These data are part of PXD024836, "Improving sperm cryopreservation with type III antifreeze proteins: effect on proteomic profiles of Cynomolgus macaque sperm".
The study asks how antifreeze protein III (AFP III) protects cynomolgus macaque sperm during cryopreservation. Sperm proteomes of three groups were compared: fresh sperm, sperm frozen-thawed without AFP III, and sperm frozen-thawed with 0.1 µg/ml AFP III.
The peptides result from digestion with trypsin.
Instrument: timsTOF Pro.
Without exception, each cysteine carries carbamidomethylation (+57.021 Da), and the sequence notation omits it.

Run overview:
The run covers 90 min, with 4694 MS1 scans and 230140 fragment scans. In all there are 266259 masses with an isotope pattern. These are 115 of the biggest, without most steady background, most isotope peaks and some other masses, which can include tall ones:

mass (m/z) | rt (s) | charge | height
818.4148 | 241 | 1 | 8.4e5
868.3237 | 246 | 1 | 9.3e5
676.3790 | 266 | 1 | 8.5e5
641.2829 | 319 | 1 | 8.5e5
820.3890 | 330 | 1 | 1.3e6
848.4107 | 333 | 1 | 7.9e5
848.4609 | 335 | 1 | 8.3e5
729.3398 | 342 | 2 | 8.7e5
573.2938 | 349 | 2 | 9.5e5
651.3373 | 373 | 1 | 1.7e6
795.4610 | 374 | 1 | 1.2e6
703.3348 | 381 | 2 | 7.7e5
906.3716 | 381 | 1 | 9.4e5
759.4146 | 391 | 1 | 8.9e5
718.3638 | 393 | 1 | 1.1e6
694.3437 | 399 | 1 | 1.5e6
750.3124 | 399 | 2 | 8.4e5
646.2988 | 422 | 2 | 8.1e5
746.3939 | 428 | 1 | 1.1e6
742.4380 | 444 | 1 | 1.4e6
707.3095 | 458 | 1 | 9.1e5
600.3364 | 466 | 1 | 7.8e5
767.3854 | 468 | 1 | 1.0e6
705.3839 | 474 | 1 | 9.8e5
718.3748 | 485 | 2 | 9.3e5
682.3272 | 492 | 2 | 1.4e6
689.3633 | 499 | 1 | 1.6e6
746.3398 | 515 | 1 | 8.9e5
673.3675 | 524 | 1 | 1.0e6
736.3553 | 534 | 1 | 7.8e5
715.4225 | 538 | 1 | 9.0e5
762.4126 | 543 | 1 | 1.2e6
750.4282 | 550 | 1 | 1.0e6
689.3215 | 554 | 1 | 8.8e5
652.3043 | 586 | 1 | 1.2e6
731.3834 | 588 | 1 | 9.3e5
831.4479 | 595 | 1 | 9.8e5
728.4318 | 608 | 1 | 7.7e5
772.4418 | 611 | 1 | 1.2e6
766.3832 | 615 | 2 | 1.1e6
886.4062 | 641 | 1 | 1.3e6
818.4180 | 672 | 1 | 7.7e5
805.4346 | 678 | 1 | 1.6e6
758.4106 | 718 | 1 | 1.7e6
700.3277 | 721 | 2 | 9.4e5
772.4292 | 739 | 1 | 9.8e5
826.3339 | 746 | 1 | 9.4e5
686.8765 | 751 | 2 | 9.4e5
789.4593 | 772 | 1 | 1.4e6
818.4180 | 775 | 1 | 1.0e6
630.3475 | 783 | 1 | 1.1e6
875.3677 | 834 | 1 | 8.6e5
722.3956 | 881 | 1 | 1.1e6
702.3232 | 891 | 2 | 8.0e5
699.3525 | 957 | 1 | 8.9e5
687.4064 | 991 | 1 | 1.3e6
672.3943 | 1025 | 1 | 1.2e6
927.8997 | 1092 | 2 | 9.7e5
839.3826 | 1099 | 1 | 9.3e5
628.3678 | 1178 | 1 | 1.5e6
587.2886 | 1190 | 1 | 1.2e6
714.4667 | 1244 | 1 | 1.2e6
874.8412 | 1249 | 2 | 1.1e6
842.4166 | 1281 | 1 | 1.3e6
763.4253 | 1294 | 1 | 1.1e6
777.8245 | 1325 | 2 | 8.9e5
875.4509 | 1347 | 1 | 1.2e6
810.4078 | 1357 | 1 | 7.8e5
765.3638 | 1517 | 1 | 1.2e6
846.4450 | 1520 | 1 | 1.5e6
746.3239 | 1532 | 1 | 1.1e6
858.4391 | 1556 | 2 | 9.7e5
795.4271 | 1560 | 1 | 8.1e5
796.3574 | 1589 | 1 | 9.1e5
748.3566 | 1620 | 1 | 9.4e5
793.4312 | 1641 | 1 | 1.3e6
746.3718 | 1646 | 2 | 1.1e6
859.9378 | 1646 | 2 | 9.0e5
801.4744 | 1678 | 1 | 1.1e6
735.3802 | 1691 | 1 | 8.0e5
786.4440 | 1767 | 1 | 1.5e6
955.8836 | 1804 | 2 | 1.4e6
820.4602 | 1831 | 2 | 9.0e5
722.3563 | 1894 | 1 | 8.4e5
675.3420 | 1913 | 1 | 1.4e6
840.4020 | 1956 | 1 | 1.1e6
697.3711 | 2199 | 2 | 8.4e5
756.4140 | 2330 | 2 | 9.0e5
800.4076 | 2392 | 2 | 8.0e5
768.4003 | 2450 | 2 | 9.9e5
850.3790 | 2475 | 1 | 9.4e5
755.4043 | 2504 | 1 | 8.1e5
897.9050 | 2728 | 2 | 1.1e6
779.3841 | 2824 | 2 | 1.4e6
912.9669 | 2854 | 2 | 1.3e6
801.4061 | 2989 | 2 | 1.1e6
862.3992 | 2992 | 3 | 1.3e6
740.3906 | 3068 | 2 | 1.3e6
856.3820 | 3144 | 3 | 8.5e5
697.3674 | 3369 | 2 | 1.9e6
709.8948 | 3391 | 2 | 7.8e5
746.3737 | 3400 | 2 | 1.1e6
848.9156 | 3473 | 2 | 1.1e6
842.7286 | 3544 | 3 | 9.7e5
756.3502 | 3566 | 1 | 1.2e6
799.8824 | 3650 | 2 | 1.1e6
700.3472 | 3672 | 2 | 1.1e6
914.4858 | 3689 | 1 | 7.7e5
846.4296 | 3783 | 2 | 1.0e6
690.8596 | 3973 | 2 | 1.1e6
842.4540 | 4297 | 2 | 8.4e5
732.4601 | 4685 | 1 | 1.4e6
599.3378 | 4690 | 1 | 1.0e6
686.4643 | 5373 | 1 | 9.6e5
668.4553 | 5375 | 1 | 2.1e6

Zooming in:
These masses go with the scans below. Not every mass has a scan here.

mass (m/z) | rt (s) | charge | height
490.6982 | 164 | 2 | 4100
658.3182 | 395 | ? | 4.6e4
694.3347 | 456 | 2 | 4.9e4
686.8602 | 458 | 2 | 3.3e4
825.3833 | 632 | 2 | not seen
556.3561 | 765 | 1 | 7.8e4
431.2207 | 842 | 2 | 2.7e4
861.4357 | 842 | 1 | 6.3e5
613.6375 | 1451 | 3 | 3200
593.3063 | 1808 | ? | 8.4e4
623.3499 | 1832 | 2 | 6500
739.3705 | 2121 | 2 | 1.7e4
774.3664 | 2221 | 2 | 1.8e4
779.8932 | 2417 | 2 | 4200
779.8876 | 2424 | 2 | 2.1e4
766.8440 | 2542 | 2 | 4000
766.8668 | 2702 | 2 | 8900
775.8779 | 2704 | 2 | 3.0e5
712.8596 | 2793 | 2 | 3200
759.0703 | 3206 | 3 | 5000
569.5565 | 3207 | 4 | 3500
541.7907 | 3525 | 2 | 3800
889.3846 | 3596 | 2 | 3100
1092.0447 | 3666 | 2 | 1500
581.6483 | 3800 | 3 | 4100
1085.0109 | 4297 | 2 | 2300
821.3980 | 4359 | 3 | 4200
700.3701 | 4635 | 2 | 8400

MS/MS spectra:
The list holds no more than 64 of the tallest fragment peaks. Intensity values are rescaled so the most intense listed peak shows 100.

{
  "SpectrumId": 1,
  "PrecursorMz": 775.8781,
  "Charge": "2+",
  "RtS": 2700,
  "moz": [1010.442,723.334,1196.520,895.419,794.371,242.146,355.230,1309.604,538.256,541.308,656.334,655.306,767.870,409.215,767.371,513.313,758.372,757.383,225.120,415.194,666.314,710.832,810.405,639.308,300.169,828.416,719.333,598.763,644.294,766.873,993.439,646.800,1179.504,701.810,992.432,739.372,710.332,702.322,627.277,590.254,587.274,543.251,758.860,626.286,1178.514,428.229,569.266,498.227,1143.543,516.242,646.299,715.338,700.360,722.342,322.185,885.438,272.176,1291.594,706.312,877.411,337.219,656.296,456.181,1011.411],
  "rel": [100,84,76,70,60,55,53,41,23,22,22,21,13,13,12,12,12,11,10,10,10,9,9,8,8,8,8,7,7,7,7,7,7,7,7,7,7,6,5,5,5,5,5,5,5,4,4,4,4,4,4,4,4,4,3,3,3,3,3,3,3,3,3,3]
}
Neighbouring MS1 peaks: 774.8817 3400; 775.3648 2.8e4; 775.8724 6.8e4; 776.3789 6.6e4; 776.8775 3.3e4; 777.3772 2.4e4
Peak labels: 322.185: y2, 409.215: y3, 538.256: y4, 666.314: y5, 723.334: y6, 794.371: y7, 895.419: y8, 1010.442: y9, 1196.520: y10, 598.763: y10++, 1309.604: y11, 655.306: y11++, 719.333: y12++, 242.146: b2, 355.230: b3, 541.308: b4, 656.334: b5, 757.383: b6, 828.416: b7, 885.438: b8, 706.312: y6-NH3, 877.411: y8-H2O, 992.432: y9-H2O, 1178.514: y10-H2O, 1179.504: y10-NH3, 590.254: y10-NH3++, 1291.594: y11-H2O, 646.299: y11-H2O++, 710.332: y12-H2O++, 225.120: b2-NH3, 337.219: b3-H2O, 639.308: b5-NH3, 739.372: b6-H2O, 810.405: b7-H2O, 513.313: a4, 766.873: precursor-H2O++, 300.169: int IW, 415.194: int IWD, 516.242: int IWDT, 543.251: int QIWD, 710.832: y12-H2O++ M+1, 767.371: precursor-H2O++ M+1, 767.870: precursor-H2O++ M+2, 993.439: y9-H2O M+1
Proposed peptides:
1. LQIWDTAGQESFR (confidence 99%)

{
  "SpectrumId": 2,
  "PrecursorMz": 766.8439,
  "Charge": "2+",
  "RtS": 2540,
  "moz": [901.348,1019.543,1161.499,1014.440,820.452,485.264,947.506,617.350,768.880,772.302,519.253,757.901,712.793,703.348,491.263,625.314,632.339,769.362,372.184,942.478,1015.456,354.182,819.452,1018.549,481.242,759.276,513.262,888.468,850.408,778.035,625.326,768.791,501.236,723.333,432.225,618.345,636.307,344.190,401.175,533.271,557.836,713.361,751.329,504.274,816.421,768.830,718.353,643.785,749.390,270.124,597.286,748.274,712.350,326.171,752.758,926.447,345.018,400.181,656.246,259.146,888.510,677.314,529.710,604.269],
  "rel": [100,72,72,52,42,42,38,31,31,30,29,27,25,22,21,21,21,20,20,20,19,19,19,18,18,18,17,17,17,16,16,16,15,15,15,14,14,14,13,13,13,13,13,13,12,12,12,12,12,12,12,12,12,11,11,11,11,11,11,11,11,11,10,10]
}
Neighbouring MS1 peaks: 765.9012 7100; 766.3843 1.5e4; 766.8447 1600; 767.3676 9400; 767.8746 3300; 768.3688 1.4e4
Peak labels: 772.302: y6, 901.348: y7, 1014.440: y8, 1161.499: y9, 723.333: y13++, 372.184: b5, 519.253: b6, 632.339: b7, 354.182: b5-H2O, 501.236: b6-H2O, 344.190: a5
Proposed peptides:
1. SAGGVFIEMDSYEK (confidence 90%)
Likely also present: IDGNIAQTTLDITR [z=2] - 400.181: b4, 504.274: y4, 513.262: b5, 819.452: y7, 947.506: y8, 1018.549: y9

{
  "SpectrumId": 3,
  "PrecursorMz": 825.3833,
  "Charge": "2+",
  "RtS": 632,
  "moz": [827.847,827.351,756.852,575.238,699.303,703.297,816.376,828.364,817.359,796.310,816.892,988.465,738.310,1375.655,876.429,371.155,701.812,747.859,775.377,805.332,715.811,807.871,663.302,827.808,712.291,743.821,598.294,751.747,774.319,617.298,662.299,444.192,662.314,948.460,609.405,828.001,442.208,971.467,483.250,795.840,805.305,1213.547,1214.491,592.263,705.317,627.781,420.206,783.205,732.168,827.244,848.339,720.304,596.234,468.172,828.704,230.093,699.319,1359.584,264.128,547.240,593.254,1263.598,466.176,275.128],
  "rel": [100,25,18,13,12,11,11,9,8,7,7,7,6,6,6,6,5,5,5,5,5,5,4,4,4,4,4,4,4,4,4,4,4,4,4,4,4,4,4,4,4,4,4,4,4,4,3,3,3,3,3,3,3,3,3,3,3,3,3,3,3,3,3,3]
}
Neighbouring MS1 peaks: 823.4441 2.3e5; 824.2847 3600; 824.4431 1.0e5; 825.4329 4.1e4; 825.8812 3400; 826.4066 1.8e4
Peak labels: 420.206: y4, 662.314: y6, 775.377: y7, 876.429: y8, 1375.655: y12, 756.852: y13++, 275.128: b2, 575.238: b4, 703.297: b5, 988.465: b8, 1359.584: b11, 747.859: y13-H2O++, 371.155: b3-H2O, 971.467: b8-NH3, 1213.547: b10-NH3, 743.821: b13-NH3++, 816.376: precursor-H2O++, 816.892: precursor-NH3++
Proposed peptides:
1. HHNWQATLQNESGK (confidence 99%)

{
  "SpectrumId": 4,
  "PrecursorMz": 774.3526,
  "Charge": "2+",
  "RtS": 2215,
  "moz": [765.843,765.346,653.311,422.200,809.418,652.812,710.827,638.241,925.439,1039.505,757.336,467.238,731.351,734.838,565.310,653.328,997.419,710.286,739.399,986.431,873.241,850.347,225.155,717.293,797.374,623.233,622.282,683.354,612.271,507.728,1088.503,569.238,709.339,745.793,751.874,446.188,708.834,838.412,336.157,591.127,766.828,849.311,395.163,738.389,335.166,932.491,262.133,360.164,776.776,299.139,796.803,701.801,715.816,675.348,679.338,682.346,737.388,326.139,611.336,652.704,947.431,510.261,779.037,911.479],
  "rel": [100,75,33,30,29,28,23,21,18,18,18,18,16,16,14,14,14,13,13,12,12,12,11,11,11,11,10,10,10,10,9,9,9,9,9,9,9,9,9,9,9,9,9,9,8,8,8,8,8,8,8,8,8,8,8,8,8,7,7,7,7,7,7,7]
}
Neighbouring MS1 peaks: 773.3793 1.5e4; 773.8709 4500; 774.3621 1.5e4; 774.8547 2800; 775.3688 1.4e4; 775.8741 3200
Peak labels: 335.166: y3, 422.200: y4, 682.346: y6, 797.374: y7, 1039.505: y9, 652.812: y11++, 638.241: b5, 701.801: y12-NH3++, 849.311: b7-NH3, 765.346: precursor-H2O++, 765.843: precursor-NH3++, 395.163: int HQE, 653.311: y11++ M+1
Proposed peptides:
1. QDHQELDFISGMK (confidence 99%)

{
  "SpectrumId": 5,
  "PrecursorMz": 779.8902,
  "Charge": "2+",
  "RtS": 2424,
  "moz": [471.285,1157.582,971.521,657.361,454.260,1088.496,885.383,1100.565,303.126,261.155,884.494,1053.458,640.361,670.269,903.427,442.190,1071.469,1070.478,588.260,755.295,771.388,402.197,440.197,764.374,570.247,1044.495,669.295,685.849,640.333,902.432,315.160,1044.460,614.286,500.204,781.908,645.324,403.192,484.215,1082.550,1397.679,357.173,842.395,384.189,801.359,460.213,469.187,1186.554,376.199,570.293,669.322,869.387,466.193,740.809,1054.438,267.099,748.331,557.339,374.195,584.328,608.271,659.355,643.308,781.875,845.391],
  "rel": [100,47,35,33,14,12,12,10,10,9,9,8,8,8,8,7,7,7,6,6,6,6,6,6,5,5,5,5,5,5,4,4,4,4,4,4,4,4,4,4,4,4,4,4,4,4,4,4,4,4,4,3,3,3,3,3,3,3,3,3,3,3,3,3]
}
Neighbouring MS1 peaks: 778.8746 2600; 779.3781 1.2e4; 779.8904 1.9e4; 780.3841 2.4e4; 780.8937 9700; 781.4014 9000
Peak labels: 261.155: y2, 471.285: y4, 657.361: y5, 884.494: y7, 971.521: y8, 1100.565: y9, 1157.582: y10, 685.849: y12++, 303.126: b3, 402.197: b4, 588.260: b6, 902.432: b9, 1088.496: b10, 454.260: y4-NH3, 640.333: y5-NH3, 1082.550: y9-H2O, 570.293: y10-H2O++, 384.189: b4-H2O, 442.190: b5-NH3, 570.247: b6-H2O, 885.383: b9-NH3, 1070.478: b10-H2O, 1071.469: b10-NH3, 771.388: precursor-NH3++
Proposed peptides:
1. TSNVGESNLWPLNK (confidence 99%)

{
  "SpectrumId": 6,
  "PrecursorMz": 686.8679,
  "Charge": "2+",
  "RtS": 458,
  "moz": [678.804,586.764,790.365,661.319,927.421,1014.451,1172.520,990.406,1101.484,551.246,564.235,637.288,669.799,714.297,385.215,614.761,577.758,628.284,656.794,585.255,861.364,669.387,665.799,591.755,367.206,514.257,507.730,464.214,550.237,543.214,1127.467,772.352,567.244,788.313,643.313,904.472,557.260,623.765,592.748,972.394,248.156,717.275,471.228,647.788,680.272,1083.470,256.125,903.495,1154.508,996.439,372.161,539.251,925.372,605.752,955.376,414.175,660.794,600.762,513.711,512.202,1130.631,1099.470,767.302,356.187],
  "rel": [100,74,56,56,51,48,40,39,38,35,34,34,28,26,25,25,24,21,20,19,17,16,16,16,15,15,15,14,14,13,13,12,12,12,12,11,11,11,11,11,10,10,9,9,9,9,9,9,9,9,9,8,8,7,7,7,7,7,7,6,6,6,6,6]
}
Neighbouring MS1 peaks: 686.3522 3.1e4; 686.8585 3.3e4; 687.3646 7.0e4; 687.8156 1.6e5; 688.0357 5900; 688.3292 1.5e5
Peak labels: 904.472: y8, 1130.631: y10, 356.187: b3
Proposed peptides:
1. NQLIVESAENKK (confidence 90%)

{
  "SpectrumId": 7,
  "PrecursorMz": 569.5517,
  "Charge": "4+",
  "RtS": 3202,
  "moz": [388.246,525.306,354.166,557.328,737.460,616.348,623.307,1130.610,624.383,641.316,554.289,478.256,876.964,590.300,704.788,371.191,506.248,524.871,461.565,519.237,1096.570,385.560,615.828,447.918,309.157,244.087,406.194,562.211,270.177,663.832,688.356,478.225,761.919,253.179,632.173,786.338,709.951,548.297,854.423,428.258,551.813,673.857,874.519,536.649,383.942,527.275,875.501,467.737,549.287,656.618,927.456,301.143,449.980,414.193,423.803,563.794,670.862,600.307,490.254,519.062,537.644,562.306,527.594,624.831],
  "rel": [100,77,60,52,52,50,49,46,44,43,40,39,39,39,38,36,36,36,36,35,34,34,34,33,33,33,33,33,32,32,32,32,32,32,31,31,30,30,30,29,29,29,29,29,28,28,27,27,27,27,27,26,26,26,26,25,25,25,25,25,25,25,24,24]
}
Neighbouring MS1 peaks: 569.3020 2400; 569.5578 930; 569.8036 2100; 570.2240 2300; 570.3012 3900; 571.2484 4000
Peak labels: 388.246: y3, 525.306: y4, 624.383: y5, 737.460: y6, 874.519: y7, 1130.610: y9, 371.191: b3, 527.275: b5, 641.316: b6, 670.862: y11-H2O++, 354.166: b3-NH3, 623.307: b6-H2O
Proposed peptides:
1. QELGVNLYEVQQHLVHLQK (confidence 90%)

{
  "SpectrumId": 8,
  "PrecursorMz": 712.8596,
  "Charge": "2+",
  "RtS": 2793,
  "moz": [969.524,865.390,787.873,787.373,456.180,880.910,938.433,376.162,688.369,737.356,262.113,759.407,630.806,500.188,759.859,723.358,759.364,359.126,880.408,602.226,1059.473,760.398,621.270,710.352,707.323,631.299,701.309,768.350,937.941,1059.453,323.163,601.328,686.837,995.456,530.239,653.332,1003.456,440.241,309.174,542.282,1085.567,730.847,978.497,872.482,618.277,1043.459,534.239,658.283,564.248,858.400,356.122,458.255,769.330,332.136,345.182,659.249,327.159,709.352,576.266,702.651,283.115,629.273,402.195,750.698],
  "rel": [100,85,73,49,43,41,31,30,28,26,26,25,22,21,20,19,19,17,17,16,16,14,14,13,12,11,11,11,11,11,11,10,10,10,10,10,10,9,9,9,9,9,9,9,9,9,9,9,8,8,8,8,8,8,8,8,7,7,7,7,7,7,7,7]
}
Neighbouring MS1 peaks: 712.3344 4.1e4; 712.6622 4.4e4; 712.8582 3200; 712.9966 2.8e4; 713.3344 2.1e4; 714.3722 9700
Peak labels: 601.328: y6, 688.369: y7, 759.407: y8, 872.482: y9, 969.524: y10, 456.180: b4, 737.356: b7
Proposed peptides:
1. GPWDPLASAAGVQR (confidence 85%)
2. another sequence or form (confidence 15%)

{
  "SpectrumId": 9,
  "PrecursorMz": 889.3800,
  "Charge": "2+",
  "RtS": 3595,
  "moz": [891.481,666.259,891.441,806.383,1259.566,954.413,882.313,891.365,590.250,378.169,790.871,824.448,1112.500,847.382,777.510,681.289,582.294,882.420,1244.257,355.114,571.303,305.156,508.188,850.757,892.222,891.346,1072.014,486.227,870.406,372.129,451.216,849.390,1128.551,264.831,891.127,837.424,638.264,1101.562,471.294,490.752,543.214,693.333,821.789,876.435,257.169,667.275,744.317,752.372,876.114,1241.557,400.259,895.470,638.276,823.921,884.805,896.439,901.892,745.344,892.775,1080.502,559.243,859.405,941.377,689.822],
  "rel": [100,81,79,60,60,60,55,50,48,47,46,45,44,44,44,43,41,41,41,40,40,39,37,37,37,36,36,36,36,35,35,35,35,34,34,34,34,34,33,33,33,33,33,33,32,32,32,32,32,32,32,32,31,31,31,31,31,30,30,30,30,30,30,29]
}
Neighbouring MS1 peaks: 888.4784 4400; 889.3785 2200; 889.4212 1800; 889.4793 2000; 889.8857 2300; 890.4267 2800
Peak labels: 1112.500: y10, 1259.566: y11, 372.129: b4, 666.259: b6, 1241.557: y11-H2O, 638.276: a6
Proposed peptides:
1. PGGCFFASDDSFAMIR (confidence 50%)
2. another sequence or form (confidence 50%)

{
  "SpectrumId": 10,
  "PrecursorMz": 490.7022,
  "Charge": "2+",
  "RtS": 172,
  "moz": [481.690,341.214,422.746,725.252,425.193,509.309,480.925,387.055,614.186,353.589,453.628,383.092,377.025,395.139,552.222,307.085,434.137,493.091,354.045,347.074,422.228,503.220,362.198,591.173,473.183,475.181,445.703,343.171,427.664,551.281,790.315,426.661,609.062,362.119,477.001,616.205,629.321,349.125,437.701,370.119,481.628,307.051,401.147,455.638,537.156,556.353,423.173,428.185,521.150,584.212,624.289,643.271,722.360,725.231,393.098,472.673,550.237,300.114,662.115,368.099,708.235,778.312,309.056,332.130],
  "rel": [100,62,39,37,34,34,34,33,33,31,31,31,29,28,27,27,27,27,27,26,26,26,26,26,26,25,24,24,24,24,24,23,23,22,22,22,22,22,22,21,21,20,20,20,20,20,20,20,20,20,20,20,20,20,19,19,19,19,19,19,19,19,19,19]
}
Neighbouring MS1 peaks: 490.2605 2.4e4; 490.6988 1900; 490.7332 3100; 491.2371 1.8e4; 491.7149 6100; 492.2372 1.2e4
Peak labels: none made
Proposed peptides: unidentified

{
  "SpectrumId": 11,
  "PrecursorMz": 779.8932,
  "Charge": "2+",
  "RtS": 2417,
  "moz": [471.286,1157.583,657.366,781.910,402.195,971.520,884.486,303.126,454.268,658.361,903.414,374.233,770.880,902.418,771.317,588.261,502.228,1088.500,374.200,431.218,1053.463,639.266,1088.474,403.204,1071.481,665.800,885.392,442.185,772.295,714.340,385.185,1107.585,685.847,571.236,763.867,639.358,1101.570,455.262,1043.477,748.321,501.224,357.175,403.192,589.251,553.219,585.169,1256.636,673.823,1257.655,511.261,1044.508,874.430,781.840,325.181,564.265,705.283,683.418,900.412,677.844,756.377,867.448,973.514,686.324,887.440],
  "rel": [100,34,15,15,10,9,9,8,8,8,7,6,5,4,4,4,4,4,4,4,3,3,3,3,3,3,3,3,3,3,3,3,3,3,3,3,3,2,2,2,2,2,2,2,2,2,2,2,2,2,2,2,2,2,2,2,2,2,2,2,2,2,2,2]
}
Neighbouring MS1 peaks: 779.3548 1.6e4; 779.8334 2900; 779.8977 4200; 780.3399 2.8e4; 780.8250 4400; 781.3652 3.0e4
Same precursor as scan 5 and at about the same time. The peaks in common include that scan's b9, b10, y4, y5, y7, y8, y10 and y12++.
Peak labels: 374.233: y3, 471.286: y4, 657.366: y5, 884.486: y7, 971.520: y8, 1157.583: y10, 1256.636: y11, 685.847: y12++, 303.126: b3, 402.195: b4, 588.261: b6, 902.418: b9, 1088.500: b10, 454.268: y4-NH3, 867.448: y7-NH3, 442.185: b5-NH3, 571.236: b6-NH3, 771.317: b8-H2O, 772.295: b8-NH3, 885.392: b9-NH3, 1071.481: b10-NH3, 374.200: a4, 770.880: precursor-H2O++, 325.181: int PLN, 511.261: int NLWP
Proposed peptides:
1. TSNVGESNLWPLNK (confidence 99%)

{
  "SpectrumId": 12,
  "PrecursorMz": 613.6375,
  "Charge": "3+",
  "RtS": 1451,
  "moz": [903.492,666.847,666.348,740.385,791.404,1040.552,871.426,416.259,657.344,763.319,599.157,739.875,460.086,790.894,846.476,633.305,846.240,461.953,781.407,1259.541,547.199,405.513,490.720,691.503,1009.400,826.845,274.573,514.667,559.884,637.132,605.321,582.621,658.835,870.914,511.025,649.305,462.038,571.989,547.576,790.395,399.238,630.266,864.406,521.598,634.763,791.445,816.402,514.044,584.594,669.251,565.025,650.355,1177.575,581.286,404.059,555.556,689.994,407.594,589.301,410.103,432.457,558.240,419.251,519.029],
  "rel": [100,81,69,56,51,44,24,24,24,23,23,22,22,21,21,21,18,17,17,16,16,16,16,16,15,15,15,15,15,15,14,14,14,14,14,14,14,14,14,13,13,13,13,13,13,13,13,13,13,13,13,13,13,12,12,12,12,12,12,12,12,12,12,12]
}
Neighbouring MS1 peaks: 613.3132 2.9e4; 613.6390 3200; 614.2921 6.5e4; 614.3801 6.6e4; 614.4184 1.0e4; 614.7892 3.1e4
Peak labels: 416.259: y3, 650.355: y5, 846.476: y7, 903.492: y8, 1040.552: y9, 589.301: y10++, 666.348: y12++, 739.875: y13++, 790.395: y14++, 399.238: y3-NH3, 781.407: y14-H2O++, 666.847: y12++ M+1, 790.894: y14++ M+1
Proposed peptides:
1. VCTFPGHHGPVYALQR (confidence 99%)

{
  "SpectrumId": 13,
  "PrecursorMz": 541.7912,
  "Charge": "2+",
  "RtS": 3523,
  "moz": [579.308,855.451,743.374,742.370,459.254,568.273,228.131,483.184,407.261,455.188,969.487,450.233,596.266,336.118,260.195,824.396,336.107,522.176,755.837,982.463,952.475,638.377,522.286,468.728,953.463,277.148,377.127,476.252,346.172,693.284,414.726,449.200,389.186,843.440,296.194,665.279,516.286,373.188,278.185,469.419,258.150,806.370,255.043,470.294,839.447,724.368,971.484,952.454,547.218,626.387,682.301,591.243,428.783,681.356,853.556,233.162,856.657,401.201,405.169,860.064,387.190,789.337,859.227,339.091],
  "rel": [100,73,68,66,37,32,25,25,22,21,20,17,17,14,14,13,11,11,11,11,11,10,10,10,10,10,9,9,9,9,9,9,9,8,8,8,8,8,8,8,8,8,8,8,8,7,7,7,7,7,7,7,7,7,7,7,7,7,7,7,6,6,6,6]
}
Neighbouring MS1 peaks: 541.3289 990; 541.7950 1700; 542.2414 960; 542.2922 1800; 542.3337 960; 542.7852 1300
Peak labels: 260.195: y2, 407.261: y3, 522.286: y4, 579.308: y5, 742.370: y6, 855.451: y7, 969.487: y8, 228.131: b2, 952.475: y8-NH3, 806.370: b7-NH3, 336.118: int YGD, 449.200: int LYGD, 483.184: int YGDF
Proposed peptides:
1. LNLYGDFIK (confidence 99%)

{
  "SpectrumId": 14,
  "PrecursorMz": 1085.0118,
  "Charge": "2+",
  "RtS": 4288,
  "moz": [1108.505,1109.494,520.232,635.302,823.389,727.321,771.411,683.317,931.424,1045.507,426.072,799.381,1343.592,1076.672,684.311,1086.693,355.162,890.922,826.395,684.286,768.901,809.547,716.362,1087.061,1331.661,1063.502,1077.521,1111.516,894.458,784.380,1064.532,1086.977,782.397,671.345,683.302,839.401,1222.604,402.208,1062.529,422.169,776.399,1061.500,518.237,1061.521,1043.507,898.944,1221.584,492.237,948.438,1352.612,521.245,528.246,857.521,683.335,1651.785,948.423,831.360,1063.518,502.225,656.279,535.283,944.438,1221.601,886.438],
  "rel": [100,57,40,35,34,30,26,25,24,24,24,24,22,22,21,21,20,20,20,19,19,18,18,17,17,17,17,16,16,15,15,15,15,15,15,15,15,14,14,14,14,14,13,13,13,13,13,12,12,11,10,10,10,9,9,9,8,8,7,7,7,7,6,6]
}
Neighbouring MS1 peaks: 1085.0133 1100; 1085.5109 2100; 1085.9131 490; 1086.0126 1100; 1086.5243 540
Peak labels: 683.317: y6, 782.397: y7, 839.401: y8, 1108.505: y11, 1221.601: y12, 1352.612: y13, 898.944: y17++, 520.232: b5, 716.362: b7, 948.438: b9, 1061.521: b10, 355.162: b4-H2O, 502.225: b5-H2O, 1043.507: b10-H2O, 1062.529: b10 M+1
Proposed peptides:
1. VEGSFPVTMLPGDGVGPELMH (confidence 90%)

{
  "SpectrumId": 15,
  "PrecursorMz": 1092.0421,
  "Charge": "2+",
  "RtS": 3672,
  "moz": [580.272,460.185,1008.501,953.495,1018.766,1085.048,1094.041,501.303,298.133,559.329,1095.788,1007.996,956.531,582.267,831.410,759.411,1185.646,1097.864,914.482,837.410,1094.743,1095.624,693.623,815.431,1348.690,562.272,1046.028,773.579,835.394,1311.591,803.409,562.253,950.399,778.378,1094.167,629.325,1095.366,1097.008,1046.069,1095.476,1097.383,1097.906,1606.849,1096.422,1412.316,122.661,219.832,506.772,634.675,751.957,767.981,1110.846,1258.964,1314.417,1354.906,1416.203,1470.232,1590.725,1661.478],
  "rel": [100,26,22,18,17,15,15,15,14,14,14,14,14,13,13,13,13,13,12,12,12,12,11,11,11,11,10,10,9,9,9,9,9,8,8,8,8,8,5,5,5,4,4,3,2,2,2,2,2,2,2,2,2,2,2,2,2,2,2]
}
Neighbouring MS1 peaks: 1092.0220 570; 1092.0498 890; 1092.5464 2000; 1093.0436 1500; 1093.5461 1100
Peak labels: 501.303: y5, 815.431: y8, 914.482: y9, 1185.646: y12, 1348.690: y13, 1007.996: y19++, 580.272: b5, 778.378: b7, 835.394: b8, 562.272: b5-H2O, 1008.501: y19++ M+1
Proposed peptides:
1. PAFYTPTGYGTLVQEGGSPIK (confidence 85%)
2. another sequence or form (confidence 15%)

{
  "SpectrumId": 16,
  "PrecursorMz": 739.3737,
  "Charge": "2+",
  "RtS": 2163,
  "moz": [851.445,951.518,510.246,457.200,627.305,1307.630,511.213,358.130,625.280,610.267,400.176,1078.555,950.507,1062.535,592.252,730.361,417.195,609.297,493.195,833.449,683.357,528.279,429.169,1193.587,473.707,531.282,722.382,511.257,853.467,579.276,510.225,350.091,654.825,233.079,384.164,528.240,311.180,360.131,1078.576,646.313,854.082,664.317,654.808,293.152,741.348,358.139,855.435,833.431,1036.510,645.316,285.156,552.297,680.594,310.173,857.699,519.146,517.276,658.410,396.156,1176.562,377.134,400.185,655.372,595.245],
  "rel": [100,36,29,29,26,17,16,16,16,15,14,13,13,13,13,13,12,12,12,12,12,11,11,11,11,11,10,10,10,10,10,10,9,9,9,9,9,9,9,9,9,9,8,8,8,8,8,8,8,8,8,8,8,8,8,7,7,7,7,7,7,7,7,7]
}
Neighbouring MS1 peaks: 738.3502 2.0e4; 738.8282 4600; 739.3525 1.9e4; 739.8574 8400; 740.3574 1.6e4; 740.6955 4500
Peak labels: 310.173: y2, 510.246: y4, 625.280: y5, 851.445: y7, 950.507: y8, 1078.576: y9, 1193.587: y10, 1307.630: y11, 285.156: b3, 400.185: b4, 528.240: b5, 627.305: b6, 853.467: b8, 293.152: y2-NH3, 833.449: y7-H2O, 531.282: y9-NH3++, 1176.562: y10-NH3, 645.316: y11-H2O++, 510.225: b5-H2O, 511.213: b5-NH3, 609.297: b6-H2O, 610.267: b6-NH3, 722.382: b7-H2O, 730.361: precursor-H2O++, 457.200: int VNDQ
Proposed peptides:
1. AVNDQVLLDAEYK (confidence 99%)

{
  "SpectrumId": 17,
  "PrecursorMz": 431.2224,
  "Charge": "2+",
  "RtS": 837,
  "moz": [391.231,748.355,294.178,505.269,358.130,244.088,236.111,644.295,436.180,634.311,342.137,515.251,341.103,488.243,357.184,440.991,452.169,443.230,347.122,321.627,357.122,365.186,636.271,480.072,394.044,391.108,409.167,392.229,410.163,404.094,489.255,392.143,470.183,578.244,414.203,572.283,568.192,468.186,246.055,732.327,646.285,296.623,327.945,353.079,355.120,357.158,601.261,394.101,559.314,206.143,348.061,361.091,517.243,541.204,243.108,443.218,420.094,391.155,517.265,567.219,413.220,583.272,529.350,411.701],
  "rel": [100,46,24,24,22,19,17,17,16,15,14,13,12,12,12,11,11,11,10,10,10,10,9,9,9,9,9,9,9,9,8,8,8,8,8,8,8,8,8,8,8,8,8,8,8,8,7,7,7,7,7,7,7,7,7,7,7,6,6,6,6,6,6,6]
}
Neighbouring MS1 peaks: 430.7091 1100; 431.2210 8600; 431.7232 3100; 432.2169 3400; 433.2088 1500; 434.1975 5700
Peak labels: 294.178: y2, 391.231: y3, 505.269: y4, 634.311: y5, 748.355: y6, 488.243: y4-NH3, 358.130: int NEN
Proposed peptides:
1. LNENPFK (confidence 98%)

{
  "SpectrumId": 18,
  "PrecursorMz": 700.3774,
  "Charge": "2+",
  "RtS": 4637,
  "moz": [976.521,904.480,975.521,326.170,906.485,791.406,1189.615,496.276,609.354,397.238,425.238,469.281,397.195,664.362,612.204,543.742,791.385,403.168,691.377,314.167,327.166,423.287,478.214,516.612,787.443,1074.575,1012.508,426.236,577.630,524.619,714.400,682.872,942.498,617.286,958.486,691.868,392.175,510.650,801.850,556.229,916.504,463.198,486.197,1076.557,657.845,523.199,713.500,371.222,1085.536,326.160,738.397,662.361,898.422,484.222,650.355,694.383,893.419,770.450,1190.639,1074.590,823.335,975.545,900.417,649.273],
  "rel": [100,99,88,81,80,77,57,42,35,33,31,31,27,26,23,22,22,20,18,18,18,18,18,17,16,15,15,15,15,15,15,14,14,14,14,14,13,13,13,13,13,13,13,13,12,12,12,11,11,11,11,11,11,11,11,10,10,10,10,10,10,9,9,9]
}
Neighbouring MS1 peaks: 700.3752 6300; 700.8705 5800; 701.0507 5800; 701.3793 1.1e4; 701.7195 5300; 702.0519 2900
Peak labels: 662.361: y5, 791.406: y6, 904.480: y7, 975.521: y8, 1074.590: y9, 1189.615: y10, 326.170: b3, 425.238: b4, 496.276: b5, 609.354: b6, 738.397: b7, 898.422: b8, 958.486: y8-NH3, 691.377: precursor-H2O++, 691.868: precursor-NH3++, 314.167: int AIE, 976.521: y8 M+1
Proposed peptides:
1. PLDVAIECLTLR (confidence 99%)

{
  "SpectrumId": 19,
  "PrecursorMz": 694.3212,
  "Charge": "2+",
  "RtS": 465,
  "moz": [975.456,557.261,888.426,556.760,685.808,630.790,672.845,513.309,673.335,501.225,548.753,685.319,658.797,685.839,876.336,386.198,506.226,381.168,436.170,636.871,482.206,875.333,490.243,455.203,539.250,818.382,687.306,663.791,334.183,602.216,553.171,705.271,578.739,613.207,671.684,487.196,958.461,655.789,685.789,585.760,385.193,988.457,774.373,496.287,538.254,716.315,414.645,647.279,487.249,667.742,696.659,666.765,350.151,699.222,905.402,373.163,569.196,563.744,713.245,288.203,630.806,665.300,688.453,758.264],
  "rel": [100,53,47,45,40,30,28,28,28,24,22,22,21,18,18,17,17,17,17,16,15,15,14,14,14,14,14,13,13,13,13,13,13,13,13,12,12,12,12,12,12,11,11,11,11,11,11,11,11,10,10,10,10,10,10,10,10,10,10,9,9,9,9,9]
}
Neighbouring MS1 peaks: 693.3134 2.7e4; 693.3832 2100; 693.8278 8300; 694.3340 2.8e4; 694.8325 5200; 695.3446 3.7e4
Peak labels: 288.203: y2, 513.309: y4, 673.335: y5, 888.426: y7, 975.456: y8, 556.760: y9++, 658.797: y11++, 875.333: b8, 496.287: y4-NH3, 482.206: b5-H2O, 685.319: precursor-H2O++, 685.808: precursor-NH3++, 557.261: y9++ M+1
Proposed peptides:
1. AGFHSNTCPQLR (confidence 99%)

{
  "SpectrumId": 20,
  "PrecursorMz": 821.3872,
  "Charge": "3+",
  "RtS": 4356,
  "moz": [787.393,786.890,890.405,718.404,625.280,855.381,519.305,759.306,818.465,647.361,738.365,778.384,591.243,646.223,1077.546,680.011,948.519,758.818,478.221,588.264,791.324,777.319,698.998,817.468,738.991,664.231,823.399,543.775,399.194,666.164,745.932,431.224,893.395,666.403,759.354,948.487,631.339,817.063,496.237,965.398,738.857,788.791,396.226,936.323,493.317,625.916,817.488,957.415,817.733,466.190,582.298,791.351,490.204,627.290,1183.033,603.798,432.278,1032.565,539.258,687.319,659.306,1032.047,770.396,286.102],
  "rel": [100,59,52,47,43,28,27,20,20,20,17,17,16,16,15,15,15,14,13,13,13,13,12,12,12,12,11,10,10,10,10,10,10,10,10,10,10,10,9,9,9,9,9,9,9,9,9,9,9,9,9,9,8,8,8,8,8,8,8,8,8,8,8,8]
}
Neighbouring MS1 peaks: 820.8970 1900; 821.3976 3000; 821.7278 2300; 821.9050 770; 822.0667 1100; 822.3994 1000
Peak labels: 432.278: y4, 519.305: y5, 647.361: y6, 718.404: y7, 817.468: y8, 948.519: y9, 1077.546: y10, 603.798: y11++, 738.365: y14++, 786.890: y15++, 664.231: b5, 777.319: b6, 890.405: b7, 778.384: y15-NH3++, 646.223: b5-H2O, 759.306: b6-H2O, 496.237: int PPATE, 625.280: int PPATEE, 787.393: y15++ M+1
Proposed peptides:
1. CTEWSLLPPATEEMVAQSSVVK (confidence 90%)

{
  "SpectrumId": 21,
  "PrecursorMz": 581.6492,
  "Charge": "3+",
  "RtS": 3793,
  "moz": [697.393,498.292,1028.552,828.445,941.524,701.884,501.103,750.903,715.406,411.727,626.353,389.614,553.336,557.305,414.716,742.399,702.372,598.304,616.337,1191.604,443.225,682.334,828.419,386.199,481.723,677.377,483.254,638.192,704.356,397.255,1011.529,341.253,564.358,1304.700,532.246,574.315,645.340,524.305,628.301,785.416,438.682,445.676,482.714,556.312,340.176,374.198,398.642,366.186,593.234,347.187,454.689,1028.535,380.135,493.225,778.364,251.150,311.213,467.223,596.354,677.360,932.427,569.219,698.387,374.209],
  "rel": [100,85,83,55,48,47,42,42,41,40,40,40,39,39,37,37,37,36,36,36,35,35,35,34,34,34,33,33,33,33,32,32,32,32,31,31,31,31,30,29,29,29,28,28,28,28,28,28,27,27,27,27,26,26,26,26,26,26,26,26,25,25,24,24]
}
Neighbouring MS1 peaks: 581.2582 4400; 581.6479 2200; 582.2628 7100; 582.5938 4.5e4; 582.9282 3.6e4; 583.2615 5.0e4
Peak labels: 397.255: y3, 626.353: y5, 697.393: y6, 828.445: y7, 414.716: y7++, 941.524: y8, 1028.552: y9, 1191.604: y10, 1304.700: y11, 750.903: y13++, 715.406: b6, 742.399: b13++, 1011.529: y9-NH3, 374.209: int PLY
Proposed peptides:
1. IEVPLYSLMAQTHLK (confidence 99%)

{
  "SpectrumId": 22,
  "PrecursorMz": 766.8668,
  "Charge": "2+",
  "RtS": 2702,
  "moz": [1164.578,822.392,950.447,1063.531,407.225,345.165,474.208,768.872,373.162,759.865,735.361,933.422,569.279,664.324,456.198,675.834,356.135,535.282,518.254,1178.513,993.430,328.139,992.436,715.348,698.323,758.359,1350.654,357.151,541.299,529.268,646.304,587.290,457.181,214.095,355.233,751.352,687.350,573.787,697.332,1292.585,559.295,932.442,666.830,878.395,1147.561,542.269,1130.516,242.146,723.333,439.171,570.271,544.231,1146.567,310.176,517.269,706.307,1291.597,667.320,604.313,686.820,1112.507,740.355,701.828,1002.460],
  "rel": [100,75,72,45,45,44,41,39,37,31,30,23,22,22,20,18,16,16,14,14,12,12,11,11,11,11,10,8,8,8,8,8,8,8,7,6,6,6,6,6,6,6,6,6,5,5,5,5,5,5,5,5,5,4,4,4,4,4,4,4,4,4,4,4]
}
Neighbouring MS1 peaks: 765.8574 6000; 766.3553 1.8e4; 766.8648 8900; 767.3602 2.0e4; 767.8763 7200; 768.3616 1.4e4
Peak labels: 723.333: y6, 992.436: y9, 1178.513: y10, 1291.597: y11, 646.304: y11++, 242.146: b2, 355.233: b3, 706.307: y6-NH3, 878.395: y8-NH3, 701.828: y12-NH3++, 758.359: precursor-NH3++
Proposed peptides:
1. LQIWD(-h2o)TAGQESFR (confidence 30%)
2. LQIWDT(-h2o)AGQESFR (confidence 10%)
3. another sequence or form (confidence 60%)

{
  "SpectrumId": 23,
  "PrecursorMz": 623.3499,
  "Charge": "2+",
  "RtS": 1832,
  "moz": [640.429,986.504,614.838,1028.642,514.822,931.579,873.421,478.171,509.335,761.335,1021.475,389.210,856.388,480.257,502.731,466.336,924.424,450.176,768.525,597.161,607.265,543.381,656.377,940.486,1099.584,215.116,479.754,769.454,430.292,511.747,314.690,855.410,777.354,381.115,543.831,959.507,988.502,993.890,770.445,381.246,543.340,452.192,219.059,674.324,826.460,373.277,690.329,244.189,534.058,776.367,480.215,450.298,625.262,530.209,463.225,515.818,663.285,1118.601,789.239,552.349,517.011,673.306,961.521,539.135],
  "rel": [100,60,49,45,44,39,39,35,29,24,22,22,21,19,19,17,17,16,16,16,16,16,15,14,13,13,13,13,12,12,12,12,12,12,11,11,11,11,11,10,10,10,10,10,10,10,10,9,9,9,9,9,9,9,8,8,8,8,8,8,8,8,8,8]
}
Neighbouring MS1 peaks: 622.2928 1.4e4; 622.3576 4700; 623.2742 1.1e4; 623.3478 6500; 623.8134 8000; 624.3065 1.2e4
Peak labels: 373.277: y3, 543.381: y5, 640.429: y6, 768.525: y7, 931.579: y8, 1028.642: y9, 514.822: y9++, 543.340: y10++, 478.171: b4, 873.421: b8, 986.504: b9, 1099.584: b10, 855.410: b8-H2O, 856.388: b8-NH3, 450.176: a4, 614.838: precursor-NH3++, 381.246: int PLGI
Proposed peptides:
1. CGPYKPLGILK (confidence 99%)

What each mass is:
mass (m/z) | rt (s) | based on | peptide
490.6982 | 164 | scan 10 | unknown
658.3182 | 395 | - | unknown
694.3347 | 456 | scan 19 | AGFHSNTCPQLR
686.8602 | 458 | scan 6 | NQLIVESAENKK
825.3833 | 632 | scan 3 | HHNWQATLQNESGK
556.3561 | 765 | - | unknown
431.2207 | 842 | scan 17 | LNENPFK
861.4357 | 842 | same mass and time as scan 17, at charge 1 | LNENPFK
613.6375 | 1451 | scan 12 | VCTFPGHHGPVYALQR
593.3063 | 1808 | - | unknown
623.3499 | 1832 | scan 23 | CGPYKPLGILK
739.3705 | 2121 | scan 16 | AVNDQVLLDAEYK
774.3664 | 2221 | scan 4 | QDHQELDFISGMK
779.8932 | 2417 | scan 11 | TSNVGESNLWPLNK
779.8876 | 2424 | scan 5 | TSNVGESNLWPLNK
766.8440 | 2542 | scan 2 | SAGGVFIEMDSYEK
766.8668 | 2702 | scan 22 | LQIWD(-h2o)TAGQESFR (only a guess)
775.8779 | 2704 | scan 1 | LQIWDTAGQESFR
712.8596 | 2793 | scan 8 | GPWDPLASAAGVQR
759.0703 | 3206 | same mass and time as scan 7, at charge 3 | QELGVNLYEVQQHLVHLQK
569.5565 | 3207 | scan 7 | QELGVNLYEVQQHLVHLQK
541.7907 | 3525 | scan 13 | LNLYGDFIK
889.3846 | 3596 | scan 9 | PGGCFFASDDSFAMIR (uncertain)
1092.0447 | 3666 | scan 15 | PAFYTPTGYGTLVQEGGSPIK
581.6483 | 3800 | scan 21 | IEVPLYSLMAQTHLK
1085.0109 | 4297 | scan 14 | VEGSFPVTMLPGDGVGPELMH
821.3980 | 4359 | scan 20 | CTEWSLLPPATEEMVAQSSVVK
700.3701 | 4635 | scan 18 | PLDVAIECLTLR